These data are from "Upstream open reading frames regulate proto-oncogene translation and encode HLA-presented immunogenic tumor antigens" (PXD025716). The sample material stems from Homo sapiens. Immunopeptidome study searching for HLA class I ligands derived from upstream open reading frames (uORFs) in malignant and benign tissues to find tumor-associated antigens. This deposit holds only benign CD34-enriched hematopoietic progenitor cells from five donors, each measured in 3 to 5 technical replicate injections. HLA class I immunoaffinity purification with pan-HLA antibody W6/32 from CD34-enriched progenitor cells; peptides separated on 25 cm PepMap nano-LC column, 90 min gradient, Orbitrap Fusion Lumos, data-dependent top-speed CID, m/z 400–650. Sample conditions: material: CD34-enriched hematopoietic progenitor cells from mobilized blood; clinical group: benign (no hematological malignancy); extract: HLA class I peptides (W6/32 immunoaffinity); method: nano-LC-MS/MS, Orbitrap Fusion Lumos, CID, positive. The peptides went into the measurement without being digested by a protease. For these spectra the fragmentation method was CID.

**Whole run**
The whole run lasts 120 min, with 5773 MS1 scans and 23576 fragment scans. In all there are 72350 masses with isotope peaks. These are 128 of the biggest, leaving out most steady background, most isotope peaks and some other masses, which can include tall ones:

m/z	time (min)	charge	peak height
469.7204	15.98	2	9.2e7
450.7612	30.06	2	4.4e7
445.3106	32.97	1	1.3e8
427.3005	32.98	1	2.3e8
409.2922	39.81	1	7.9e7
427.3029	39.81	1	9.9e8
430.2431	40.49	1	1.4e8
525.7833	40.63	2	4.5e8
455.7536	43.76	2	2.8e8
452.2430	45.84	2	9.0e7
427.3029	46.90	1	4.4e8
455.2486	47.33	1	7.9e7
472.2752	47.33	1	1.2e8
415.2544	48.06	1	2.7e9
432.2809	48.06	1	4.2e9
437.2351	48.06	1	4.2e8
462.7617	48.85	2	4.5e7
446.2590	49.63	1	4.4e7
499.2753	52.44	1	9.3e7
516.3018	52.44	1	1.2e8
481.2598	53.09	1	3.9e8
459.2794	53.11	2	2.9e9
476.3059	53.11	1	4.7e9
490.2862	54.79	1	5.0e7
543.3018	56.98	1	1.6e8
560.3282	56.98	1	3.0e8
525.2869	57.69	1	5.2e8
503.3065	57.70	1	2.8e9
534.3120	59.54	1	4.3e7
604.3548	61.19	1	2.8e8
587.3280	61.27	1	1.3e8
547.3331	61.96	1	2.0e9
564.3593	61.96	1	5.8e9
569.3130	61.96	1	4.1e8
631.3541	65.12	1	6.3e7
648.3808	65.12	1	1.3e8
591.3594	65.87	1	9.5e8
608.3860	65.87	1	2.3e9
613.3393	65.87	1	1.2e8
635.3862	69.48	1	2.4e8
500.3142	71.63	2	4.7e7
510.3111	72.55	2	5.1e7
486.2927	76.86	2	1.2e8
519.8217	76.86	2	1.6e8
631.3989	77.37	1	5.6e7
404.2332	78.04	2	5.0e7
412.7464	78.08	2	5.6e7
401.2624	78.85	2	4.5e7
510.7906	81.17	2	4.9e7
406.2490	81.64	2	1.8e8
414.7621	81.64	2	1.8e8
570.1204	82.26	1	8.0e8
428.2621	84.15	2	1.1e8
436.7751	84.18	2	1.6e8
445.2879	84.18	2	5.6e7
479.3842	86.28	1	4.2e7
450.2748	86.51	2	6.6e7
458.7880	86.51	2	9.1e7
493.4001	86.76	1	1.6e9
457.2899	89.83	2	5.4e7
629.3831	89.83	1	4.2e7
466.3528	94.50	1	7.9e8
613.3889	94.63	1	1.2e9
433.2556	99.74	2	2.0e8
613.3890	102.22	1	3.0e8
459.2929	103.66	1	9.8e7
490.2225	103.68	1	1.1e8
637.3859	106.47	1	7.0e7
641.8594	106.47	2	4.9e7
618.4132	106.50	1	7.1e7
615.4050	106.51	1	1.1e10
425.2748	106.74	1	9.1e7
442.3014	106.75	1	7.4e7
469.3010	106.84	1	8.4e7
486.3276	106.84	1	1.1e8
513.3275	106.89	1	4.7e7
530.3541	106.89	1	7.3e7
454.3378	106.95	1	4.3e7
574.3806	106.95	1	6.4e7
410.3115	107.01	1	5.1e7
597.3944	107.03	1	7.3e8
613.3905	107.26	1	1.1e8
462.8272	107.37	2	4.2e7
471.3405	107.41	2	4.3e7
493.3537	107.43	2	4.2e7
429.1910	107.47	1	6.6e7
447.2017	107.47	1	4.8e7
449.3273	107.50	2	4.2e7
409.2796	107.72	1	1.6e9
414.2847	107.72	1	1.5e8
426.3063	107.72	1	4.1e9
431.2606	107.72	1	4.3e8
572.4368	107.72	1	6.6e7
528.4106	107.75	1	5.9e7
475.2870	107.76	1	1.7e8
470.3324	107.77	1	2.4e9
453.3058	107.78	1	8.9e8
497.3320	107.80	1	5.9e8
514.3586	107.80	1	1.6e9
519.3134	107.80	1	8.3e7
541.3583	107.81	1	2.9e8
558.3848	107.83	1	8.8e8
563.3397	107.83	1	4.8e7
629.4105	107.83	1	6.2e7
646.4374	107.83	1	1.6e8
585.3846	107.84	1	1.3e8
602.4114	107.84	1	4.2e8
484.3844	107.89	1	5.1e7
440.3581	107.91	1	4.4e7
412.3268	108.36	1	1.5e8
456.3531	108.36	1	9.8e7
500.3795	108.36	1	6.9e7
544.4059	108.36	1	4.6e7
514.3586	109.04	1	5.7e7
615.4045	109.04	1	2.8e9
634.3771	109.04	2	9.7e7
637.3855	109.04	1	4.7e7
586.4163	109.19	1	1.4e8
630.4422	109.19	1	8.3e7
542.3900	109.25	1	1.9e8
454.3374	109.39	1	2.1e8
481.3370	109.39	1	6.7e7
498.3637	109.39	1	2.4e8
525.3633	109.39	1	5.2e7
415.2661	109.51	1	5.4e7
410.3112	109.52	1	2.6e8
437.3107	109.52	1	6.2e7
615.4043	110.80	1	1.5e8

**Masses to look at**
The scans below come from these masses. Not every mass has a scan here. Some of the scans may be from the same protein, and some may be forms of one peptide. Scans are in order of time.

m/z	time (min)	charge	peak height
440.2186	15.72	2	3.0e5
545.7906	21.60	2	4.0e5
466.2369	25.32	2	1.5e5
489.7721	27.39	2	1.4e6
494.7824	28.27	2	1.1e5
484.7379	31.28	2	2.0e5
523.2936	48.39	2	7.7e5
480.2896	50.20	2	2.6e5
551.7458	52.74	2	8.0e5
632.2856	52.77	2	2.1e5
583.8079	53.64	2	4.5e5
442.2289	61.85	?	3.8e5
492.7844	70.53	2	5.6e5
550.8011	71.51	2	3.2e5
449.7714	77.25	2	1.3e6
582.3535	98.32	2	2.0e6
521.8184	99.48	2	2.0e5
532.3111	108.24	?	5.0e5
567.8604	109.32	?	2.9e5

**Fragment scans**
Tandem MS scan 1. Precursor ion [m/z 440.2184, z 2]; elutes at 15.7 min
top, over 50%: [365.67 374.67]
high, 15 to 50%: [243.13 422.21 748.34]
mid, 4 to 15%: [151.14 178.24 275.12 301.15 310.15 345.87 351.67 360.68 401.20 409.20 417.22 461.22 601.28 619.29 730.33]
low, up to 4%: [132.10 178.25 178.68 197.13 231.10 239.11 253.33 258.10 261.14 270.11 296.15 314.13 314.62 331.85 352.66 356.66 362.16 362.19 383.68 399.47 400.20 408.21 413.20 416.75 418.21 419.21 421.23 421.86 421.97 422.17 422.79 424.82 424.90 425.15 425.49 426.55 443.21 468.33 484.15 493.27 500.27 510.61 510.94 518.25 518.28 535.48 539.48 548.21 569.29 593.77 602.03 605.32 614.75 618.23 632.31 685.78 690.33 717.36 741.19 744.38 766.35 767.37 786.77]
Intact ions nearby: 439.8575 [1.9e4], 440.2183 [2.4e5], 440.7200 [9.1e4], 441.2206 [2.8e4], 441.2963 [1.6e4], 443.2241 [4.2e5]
Putative peptide: HHSVGTEL (very high)
What each peak is:
- y1, 132.10
- y2, 261.14
- y3, 362.19
- y4, 419.21
- y5, 518.28
- y6, 605.32
- b2, 275.12
- b3, 362.16
- b4, 461.22
- b5, 518.25
- b6, 619.29
- b6^2, 310.15
- b7, 748.34
- b7^2, 374.67
- y2-18, 243.13
- y4-18, 401.20
- y5-18, 500.27
- b4-18, 443.21
- b6-18, 601.28
- b6-18^2, 301.15
- b7-18, 730.33
- b7-18^2, 365.67
- TE internal, 231.10

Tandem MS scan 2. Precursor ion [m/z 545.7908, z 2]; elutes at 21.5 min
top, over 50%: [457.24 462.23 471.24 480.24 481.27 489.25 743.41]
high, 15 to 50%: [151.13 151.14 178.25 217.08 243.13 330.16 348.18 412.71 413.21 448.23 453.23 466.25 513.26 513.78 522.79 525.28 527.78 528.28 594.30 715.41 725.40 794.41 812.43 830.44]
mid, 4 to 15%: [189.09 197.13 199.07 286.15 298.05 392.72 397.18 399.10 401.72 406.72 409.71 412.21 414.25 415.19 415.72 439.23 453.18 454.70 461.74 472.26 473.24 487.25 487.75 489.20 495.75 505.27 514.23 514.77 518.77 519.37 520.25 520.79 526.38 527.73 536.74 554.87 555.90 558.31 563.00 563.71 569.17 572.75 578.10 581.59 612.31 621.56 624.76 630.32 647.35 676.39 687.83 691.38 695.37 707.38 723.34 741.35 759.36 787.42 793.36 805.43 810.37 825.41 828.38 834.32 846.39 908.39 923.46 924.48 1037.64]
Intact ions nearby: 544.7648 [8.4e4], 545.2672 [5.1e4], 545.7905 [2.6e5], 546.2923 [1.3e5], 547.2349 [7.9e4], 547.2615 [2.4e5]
Putative peptide: EREKSISEL (very high)
What each peak is:
- y3, 348.18
- y6, 676.39
- y7, 805.43
- y8^2, 481.27
- b2, 286.15
- b3, 415.19
- b5, 630.32
- b6, 743.41
- b7, 830.44
- b7^2, 415.72
- b8^2, 480.24
- y2-18, 243.13
- y3-18, 330.16
- y7-18, 787.42
- y8-18^2, 472.26
- b3-18, 397.18
- b4-18, 525.28
- b5-18, 612.31
- b6-18, 725.40
- b7-18, 812.43
- b7-18^2, 406.72
- b8-18^2, 471.24
- a6, 715.41
- REK internal, 414.25

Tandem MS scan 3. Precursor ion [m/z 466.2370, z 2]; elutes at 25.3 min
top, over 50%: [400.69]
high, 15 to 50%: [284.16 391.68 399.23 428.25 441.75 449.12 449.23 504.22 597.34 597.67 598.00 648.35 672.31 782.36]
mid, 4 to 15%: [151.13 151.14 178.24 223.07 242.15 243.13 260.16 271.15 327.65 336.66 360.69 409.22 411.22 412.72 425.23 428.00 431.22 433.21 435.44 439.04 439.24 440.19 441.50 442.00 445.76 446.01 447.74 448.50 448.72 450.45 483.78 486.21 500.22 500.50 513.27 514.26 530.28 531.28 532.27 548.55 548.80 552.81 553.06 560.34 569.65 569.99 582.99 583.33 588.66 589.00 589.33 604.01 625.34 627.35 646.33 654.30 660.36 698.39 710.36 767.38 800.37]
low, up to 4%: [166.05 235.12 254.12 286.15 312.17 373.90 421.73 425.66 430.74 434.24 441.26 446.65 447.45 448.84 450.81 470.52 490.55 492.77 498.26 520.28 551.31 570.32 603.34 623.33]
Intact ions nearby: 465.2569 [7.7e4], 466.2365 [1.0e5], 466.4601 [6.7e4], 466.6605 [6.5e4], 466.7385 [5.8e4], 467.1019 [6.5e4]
Putative peptide: ERAM(ox)PAQL (high)
What each peak is:
- y2, 260.16
- y4, 428.25
- y6, 646.33
- b2, 286.15
- b4, 504.22
- b6, 672.31
- b6^2, 336.66
- b7, 800.37
- b7^2, 400.69
- y2-18, 242.15
- y2-17, 243.13
- y4-17, 411.22
- b4-18, 486.21
- b6-18, 654.30
- b6-18^2, 327.65
- b7-18, 782.36
- b7-18^2, 391.68
- parent-64^2, 434.24
Probably mixed in: NRDNPLGM(ox)/2 at m/z 466.72, with y1 166.05, y2 223.07, b2 271.15, y4 433.21, b4 500.22, b6 710.36, b7 767.38

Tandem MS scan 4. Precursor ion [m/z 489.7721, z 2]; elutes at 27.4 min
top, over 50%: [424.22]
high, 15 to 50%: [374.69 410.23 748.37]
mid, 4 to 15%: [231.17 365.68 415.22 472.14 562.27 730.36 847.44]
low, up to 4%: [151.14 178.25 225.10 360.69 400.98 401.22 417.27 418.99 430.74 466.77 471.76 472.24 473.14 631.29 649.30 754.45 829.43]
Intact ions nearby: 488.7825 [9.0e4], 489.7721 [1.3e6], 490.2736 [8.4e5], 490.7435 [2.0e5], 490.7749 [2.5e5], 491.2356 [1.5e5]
Putative peptide: SHTHVSVVI (very high)
What each peak is:
- y2, 231.17
- y4, 417.27
- y7, 754.45
- b2, 225.10
- b5, 562.27
- b6, 649.30
- b7, 748.37
- b7^2, 374.69
- b8, 847.44
- b8^2, 424.22
- b6-18, 631.29
- b7-18, 730.36
- b7-18^2, 365.68
- b8-18, 829.43
- b8-18^2, 415.22

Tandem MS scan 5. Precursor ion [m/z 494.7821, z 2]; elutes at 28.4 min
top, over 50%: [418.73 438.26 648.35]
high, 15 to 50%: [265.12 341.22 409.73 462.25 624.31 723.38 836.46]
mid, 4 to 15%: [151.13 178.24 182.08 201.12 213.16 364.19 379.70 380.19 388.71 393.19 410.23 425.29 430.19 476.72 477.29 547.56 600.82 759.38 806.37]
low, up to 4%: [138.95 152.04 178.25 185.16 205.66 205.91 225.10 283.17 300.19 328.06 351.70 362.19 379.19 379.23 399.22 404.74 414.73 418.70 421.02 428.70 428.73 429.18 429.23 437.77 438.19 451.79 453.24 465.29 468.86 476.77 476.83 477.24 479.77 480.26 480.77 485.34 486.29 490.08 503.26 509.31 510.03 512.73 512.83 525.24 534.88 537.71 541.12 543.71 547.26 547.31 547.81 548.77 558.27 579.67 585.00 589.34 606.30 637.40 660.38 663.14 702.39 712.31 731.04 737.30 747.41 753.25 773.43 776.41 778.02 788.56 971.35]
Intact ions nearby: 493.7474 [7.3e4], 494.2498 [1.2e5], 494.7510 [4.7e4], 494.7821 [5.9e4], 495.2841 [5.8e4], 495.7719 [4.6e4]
Putative peptide: VLQPAPHQV (very high)
What each peak is:
- y4, 480.26
- y6, 648.35
- y7, 776.41
- y7^2, 388.71
- b2, 213.16
- b3, 341.22
- b5, 509.31
- y7-17, 759.38
- y7-17^2, 380.19
- a2, 185.16

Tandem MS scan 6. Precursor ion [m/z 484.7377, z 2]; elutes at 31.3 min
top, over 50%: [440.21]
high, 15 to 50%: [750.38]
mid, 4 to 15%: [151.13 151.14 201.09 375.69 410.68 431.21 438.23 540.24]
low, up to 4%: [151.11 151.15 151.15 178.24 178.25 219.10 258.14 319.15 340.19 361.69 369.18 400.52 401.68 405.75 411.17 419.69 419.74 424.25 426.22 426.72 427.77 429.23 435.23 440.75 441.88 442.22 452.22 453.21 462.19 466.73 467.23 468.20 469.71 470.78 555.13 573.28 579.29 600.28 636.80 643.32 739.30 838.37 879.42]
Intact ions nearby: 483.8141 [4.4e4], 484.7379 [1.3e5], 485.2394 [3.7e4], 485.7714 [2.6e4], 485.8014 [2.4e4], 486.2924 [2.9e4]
Putative peptide: THVDSPLEA (very high)
What each peak is:
- y2, 219.10
- y4, 429.23
- b4, 453.21
- b5, 540.24
- b6^2, 319.15
- b7, 750.38
- b7^2, 375.69
- b8, 879.42
- b8^2, 440.21
- y2-18, 201.09
- b8-18^2, 431.21
- PLE internal, 340.19

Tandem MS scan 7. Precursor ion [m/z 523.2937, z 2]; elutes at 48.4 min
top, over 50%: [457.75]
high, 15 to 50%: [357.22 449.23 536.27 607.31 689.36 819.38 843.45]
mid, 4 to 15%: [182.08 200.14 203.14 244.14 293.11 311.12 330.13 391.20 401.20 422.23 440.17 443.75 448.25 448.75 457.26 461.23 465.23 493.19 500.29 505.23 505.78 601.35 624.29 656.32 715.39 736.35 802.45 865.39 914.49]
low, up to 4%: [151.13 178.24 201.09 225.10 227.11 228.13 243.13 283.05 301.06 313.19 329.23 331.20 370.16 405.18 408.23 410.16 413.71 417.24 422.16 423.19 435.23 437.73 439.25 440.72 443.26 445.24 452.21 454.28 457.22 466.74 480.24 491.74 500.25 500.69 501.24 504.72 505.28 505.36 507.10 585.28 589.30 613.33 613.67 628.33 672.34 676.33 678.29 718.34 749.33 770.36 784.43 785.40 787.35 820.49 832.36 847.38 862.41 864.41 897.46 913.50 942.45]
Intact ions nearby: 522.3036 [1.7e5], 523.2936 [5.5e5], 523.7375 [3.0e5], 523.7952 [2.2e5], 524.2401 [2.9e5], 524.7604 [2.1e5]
Putative peptide: SRIPFNQAL (very high)
What each peak is:
- y2, 203.14
- y3, 331.20
- y4, 445.24
- y6, 689.36
- y7, 802.45
- b2, 244.14
- b3, 357.22
- b4, 454.28
- b5, 601.35
- b6, 715.39
- b7, 843.45
- b7^2, 422.23
- b8, 914.49
- b8^2, 457.75
- y3-18, 313.19
- y6-17, 672.34
- b2-17, 227.11
- b7-17^2, 413.71
- b8-17, 897.46
- b8-18^2, 448.75
- b8-17^2, 449.23
- a3, 329.23
Probably mixed in: SATYIAEEY/2 at m/z 523.74, with y1 182.08, y2 311.12, b4 423.19, y3 440.17, b5 536.27, b6 607.31, y5 624.29, b7 736.35, y6 787.35, b8 865.39

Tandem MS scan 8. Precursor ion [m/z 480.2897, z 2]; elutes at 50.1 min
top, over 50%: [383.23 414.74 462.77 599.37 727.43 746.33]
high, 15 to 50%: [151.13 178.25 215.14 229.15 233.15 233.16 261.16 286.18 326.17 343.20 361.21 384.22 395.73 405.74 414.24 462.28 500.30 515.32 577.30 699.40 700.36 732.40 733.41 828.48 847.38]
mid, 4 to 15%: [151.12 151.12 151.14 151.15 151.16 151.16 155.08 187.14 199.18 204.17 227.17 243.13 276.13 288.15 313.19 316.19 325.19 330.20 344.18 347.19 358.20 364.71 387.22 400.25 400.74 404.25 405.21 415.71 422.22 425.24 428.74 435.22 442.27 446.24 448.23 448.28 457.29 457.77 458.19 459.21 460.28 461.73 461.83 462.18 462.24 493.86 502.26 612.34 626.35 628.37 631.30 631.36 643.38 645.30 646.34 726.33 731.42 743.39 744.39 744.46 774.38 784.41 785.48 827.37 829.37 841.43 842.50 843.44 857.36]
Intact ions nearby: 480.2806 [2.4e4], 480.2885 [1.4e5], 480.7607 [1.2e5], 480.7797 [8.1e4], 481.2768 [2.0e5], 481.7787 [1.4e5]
Putative peptide: MRVLVQTL (very high)
What each peak is:
- y2, 233.15
- y3, 361.21
- y4, 460.28
- b2, 288.15
- b3, 387.22
- b4, 500.30
- b5, 599.37
- b6, 727.43
- b7, 828.48
- b7^2, 414.74
- y2-18, 215.14
- y3-18, 343.20
- y3-17, 344.18
- y4-18, 442.27
- b7-18^2, 405.74
Probably mixed in: GLFQGKTPL/2 at m/z 480.78, with y2 229.15, y3 330.20, b4 446.24, y5 515.32, b6 631.36, y6 643.38, b7 732.40

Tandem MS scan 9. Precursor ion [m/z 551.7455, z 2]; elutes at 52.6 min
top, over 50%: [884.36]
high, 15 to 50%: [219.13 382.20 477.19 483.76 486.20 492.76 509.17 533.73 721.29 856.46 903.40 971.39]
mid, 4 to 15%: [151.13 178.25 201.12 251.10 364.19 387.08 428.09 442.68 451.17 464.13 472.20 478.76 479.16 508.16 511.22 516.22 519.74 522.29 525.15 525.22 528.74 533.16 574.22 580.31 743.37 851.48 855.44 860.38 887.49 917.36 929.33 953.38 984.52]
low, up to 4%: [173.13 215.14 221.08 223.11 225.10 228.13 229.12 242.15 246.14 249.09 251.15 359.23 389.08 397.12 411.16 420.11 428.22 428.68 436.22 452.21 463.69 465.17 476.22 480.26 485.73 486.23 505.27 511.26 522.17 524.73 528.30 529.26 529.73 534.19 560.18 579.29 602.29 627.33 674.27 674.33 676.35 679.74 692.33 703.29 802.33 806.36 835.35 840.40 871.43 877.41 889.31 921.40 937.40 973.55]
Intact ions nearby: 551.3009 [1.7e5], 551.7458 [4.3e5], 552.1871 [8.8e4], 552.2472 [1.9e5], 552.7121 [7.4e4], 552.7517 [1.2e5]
Putative peptide: SHGEYFYSL (very high)
What each peak is:
- y2, 219.13
- y3, 382.20
- y4, 529.26
- y5, 692.33
- b2, 225.10
- b4, 411.16
- b5, 574.22
- b6, 721.29
- b7, 884.36
- b7^2, 442.68
- b8, 971.39
- b8^2, 486.20
- y2-18, 201.12
- y3-18, 364.19
- y4-18, 511.26
- y7-18, 860.38
- b6-18, 703.29
- b8-18, 953.38
- b8-18^2, 477.19
- YS-28 internal, 223.11
- YS internal, 251.10

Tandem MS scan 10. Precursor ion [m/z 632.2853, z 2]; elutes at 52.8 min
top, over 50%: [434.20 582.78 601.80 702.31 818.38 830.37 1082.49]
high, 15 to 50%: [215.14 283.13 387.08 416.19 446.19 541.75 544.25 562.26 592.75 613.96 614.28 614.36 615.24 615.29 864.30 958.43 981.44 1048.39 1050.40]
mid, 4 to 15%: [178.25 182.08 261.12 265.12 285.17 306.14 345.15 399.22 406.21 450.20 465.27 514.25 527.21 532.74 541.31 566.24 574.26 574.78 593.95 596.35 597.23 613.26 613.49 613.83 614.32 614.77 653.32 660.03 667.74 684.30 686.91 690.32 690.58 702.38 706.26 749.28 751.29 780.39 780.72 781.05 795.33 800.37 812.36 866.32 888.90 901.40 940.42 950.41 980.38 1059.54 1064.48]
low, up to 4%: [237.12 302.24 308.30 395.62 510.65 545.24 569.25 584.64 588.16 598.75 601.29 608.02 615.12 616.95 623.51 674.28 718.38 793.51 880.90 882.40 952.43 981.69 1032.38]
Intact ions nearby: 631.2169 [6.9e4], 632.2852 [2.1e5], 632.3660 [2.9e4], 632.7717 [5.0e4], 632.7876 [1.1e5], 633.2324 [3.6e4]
Putative peptide: SAFGAQAGQYTY (very high)
What each peak is:
- y1, 182.08
- y2, 283.13
- y3, 446.19
- y4, 574.26
- y6, 702.31
- y7, 830.37
- y8, 901.40
- y9, 958.43
- b3, 306.14
- b5, 434.20
- b6, 562.26
- b8, 690.32
- b9, 818.38
- b10, 981.44
- b11, 1082.49
- y2-18, 265.12
- y5-18, 613.26
- y6-18, 684.30
- y7-18, 812.36
- y9-18, 940.42
- b4-18, 345.15
- b5-18, 416.19
- b6-17, 545.24
- b7-18, 615.29
- b9-18, 800.37
- b11-18, 1064.48
- a5, 406.21
- GQYT internal, 450.20

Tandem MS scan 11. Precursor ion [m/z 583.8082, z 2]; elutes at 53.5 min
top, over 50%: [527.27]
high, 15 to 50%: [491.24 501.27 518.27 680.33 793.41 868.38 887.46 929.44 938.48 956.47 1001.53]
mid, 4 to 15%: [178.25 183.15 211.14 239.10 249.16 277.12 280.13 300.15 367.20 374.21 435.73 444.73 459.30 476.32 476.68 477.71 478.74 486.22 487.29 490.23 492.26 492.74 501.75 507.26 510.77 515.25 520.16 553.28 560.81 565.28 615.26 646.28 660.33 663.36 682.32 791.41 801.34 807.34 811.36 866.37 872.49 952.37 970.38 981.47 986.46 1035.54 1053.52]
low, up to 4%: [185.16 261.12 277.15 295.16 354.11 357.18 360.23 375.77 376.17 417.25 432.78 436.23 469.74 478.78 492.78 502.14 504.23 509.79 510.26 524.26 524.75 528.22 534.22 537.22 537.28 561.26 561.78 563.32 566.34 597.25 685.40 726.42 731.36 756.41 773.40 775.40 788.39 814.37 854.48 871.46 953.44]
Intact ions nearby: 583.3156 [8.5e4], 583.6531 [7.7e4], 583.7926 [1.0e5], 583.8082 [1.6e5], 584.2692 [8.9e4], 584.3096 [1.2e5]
Putative peptide: LPYIKQEEF (very high)
What each peak is:
- y5, 680.33
- y6, 793.41
- y7, 956.47
- y7^2, 478.74
- y8, 1053.52
- y8^2, 527.27
- b2, 211.14
- b3, 374.21
- b4, 487.29
- b7, 872.49
- b8, 1001.53
- b8^2, 501.27
- y2-18, 277.12
- y4-18, 534.22
- y6-18, 775.40
- b6-17, 726.42
- b7-18, 854.48
- b8-18^2, 492.26
- a2, 183.15
- a4, 459.30

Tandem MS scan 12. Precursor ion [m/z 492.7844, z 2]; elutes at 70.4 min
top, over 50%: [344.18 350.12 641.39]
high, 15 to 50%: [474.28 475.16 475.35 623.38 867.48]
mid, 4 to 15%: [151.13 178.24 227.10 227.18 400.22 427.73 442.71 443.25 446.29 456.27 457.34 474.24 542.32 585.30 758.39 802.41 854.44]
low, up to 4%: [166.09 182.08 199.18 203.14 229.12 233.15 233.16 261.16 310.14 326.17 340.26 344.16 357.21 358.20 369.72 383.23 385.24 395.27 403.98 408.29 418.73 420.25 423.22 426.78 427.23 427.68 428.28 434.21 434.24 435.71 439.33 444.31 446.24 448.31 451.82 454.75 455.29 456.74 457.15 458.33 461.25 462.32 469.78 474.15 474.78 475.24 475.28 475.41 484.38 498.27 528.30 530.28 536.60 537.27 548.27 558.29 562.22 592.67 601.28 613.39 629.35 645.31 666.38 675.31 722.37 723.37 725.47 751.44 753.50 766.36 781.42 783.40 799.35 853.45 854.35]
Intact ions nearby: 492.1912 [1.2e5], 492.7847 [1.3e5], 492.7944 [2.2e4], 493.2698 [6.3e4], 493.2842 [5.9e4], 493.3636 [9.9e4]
Putative peptide: IIIDSVPEV (very high)
What each peak is:
- y3, 344.18
- y4, 443.25
- y5, 530.28
- y6, 645.31
- y7, 758.39
- b2, 227.18
- b3, 340.26
- b4, 455.29
- b5, 542.32
- b6, 641.39
- b8, 867.48
- y2-18, 229.12
- y3-18, 326.17
- b6-18, 623.38
- a2, 199.18
- a6, 613.39

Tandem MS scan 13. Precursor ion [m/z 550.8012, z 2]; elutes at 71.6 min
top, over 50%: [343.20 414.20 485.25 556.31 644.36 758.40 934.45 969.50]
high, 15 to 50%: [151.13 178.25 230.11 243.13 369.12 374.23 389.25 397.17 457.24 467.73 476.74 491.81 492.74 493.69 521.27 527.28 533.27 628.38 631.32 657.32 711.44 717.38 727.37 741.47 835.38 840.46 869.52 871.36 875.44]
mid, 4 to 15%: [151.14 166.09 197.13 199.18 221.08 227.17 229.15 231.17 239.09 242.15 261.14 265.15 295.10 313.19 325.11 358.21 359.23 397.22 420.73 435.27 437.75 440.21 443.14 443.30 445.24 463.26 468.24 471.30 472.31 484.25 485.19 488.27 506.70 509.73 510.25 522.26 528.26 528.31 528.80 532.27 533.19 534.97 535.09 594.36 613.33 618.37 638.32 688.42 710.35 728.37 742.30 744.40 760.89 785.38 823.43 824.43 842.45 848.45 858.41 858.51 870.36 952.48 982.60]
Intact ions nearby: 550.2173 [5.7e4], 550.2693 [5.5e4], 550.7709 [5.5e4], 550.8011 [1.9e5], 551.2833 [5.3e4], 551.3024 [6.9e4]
Putative peptide: TQINVGNLEL (very high)
What each peak is:
- y2, 261.14
- y3, 374.23
- y4, 488.27
- y6, 644.36
- y7, 758.40
- b2, 230.11
- b3, 343.20
- b4, 457.24
- b5, 556.31
- b6, 613.33
- b7, 727.37
- b8, 840.46
- b9, 969.50
- y2-18, 243.13
- y5-18, 527.28
- y5-17, 528.26
- b4-17, 440.21
- b7-17, 710.35
- b8-17, 823.43
- b9-17, 952.48
- a5, 528.31
- GNLE internal, 414.20
Probably mixed in: LLMIFSHQL/2 at m/z 551.31, with b2 227.17, b3 358.21, y3 397.22, b4 471.30, y4 484.25, b5 618.37, y5 631.32, y6 744.40, y7 875.44

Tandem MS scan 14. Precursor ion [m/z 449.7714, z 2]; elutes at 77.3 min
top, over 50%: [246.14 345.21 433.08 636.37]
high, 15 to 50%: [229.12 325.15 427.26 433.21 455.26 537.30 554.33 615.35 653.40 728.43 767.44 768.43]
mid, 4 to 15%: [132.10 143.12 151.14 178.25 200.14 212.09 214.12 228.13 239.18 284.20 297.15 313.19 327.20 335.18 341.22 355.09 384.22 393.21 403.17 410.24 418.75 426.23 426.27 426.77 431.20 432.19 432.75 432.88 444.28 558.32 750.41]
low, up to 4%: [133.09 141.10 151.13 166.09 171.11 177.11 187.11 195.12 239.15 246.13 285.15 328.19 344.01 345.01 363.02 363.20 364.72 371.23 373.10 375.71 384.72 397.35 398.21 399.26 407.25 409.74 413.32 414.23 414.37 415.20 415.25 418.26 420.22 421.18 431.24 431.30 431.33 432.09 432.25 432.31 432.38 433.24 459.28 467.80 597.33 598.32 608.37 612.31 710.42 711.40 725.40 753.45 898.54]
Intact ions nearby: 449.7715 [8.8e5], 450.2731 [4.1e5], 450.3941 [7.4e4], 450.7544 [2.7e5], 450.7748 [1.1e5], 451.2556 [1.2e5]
Putative peptide: GLLGNVVNI (very high)
What each peak is:
- y1, 132.10
- y2, 246.14
- y3, 345.21
- y4, 444.28
- y5, 558.32
- y6, 615.35
- y7, 728.43
- b2, 171.11
- b3, 284.20
- b4, 341.22
- b5, 455.26
- b6, 554.33
- b7, 653.40
- b8, 767.44
- y2-18, 228.13
- y2-17, 229.12
- y3-18, 327.20
- y3-17, 328.19
- y4-18, 426.27
- y6-17, 598.32
- y7-17, 711.40
- b6-17, 537.30
- b7-17, 636.37
- b8-17, 750.41
- a2, 143.12
- parent, 898.54
- NV internal, 214.12
- LGN internal, 285.15
- NVV internal, 313.19
- LGNV internal, 384.22

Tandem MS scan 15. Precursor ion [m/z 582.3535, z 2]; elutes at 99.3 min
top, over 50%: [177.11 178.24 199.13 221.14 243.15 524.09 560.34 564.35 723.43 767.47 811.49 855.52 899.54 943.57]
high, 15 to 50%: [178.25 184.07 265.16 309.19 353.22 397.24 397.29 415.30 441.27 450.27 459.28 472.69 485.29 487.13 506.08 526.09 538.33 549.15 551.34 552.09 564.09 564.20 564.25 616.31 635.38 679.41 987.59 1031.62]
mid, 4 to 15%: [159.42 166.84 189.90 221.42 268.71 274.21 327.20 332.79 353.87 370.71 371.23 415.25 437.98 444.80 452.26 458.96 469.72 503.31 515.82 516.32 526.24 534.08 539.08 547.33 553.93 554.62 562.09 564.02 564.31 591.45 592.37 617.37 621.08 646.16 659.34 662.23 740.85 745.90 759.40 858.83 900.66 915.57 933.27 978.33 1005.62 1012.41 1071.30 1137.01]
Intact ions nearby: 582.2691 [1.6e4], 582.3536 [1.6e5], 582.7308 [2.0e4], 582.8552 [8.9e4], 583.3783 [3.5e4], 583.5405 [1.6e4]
Putative peptide: no confident match

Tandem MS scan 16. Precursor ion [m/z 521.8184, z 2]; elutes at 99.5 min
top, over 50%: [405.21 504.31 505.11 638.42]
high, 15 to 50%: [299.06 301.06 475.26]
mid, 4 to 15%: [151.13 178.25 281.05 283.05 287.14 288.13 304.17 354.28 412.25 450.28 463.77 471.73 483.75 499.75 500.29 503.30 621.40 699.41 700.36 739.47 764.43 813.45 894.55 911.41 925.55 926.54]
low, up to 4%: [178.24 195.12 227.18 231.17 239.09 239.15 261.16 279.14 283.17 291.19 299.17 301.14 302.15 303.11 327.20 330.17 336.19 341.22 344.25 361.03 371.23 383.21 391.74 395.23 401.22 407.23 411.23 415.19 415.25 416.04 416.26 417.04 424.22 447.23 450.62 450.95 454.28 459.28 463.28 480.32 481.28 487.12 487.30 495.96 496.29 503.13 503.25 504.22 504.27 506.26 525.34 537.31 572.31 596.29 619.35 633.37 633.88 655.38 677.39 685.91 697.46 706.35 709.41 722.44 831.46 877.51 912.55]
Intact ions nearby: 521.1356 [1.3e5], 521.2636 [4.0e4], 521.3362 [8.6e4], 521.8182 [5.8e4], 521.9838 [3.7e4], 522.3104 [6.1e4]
Putative peptide: ILNALLTWV (very high)
What each peak is:
- y2, 304.17
- y3, 405.21
- b2, 227.18
- b3, 341.22
- b4, 412.25
- b5, 525.34
- b6, 638.42
- b7, 739.47
- b8, 925.55
- y4-18, 500.29
- b4-17, 395.23
- b6-17, 621.40
- b7-17, 722.44
- LNA internal, 299.17
- LTW-18 internal, 383.21
- LTW internal, 401.22
Probably mixed in: IVDPFQILV/2 at m/z 522.31, with y2 231.17, y3 344.25, b5 572.31, b7 813.45, y7 831.46, b8 926.54

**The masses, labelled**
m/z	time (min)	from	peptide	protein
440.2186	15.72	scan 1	HHSVGTEL	PRKDC
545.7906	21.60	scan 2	EREKSISEL	CENPF
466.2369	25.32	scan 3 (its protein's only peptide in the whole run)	ERAM(ox)PAQL	NSMCE4A (rests on one peptide)
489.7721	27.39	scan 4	SHTHVSVVI	UPF2
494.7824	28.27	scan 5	VLQPAPHQV	NCOR1
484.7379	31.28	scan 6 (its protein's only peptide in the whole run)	THVDSPLEA	ESYT1 (rests on one peptide)
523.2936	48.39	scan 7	SRIPFNQAL	DDX20
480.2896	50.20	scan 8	MRVLVQTL	PRKDC
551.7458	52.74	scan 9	SHGEYFYSL	PRKDC
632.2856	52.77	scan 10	SAFGAQAGQYTY	DDX17
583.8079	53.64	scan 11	LPYIKQEEF	NCOR1
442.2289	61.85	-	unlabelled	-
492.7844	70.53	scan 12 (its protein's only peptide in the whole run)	IIIDSVPEV	ZHX3 (rests on one peptide)
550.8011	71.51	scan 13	TQINVGNLEL	DDX17
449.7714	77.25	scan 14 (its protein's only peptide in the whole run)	GLLGNVVNI	EDEM1 (rests on one peptide)
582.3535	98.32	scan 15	unlabelled	-
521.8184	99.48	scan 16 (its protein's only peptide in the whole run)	ILNALLTWV	KLHL5 (rests on one peptide)
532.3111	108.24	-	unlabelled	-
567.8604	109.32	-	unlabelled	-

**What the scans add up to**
- Scans 1, 8 and 9: 3 peptides of DNA-dependent protein kinase catalytic subunit (PRKDC, P78527). These scans cover residues 1369-1376, 1476-1483 and 1554-1562 of its 4128 residues.
- Scans 5 and 11: 2 peptides of Nuclear receptor corepressor 1 (NCOR1, O75376). These scans cover residues 1006-1014 and 1102-1110 of its 2440 residues.
- Scans 10 and 13: 2 peptides of Probable ATP-dependent RNA helicase DDX17 (DDX17, Q92841). These scans cover residues 375-384 and 624-635 of its 729 residues.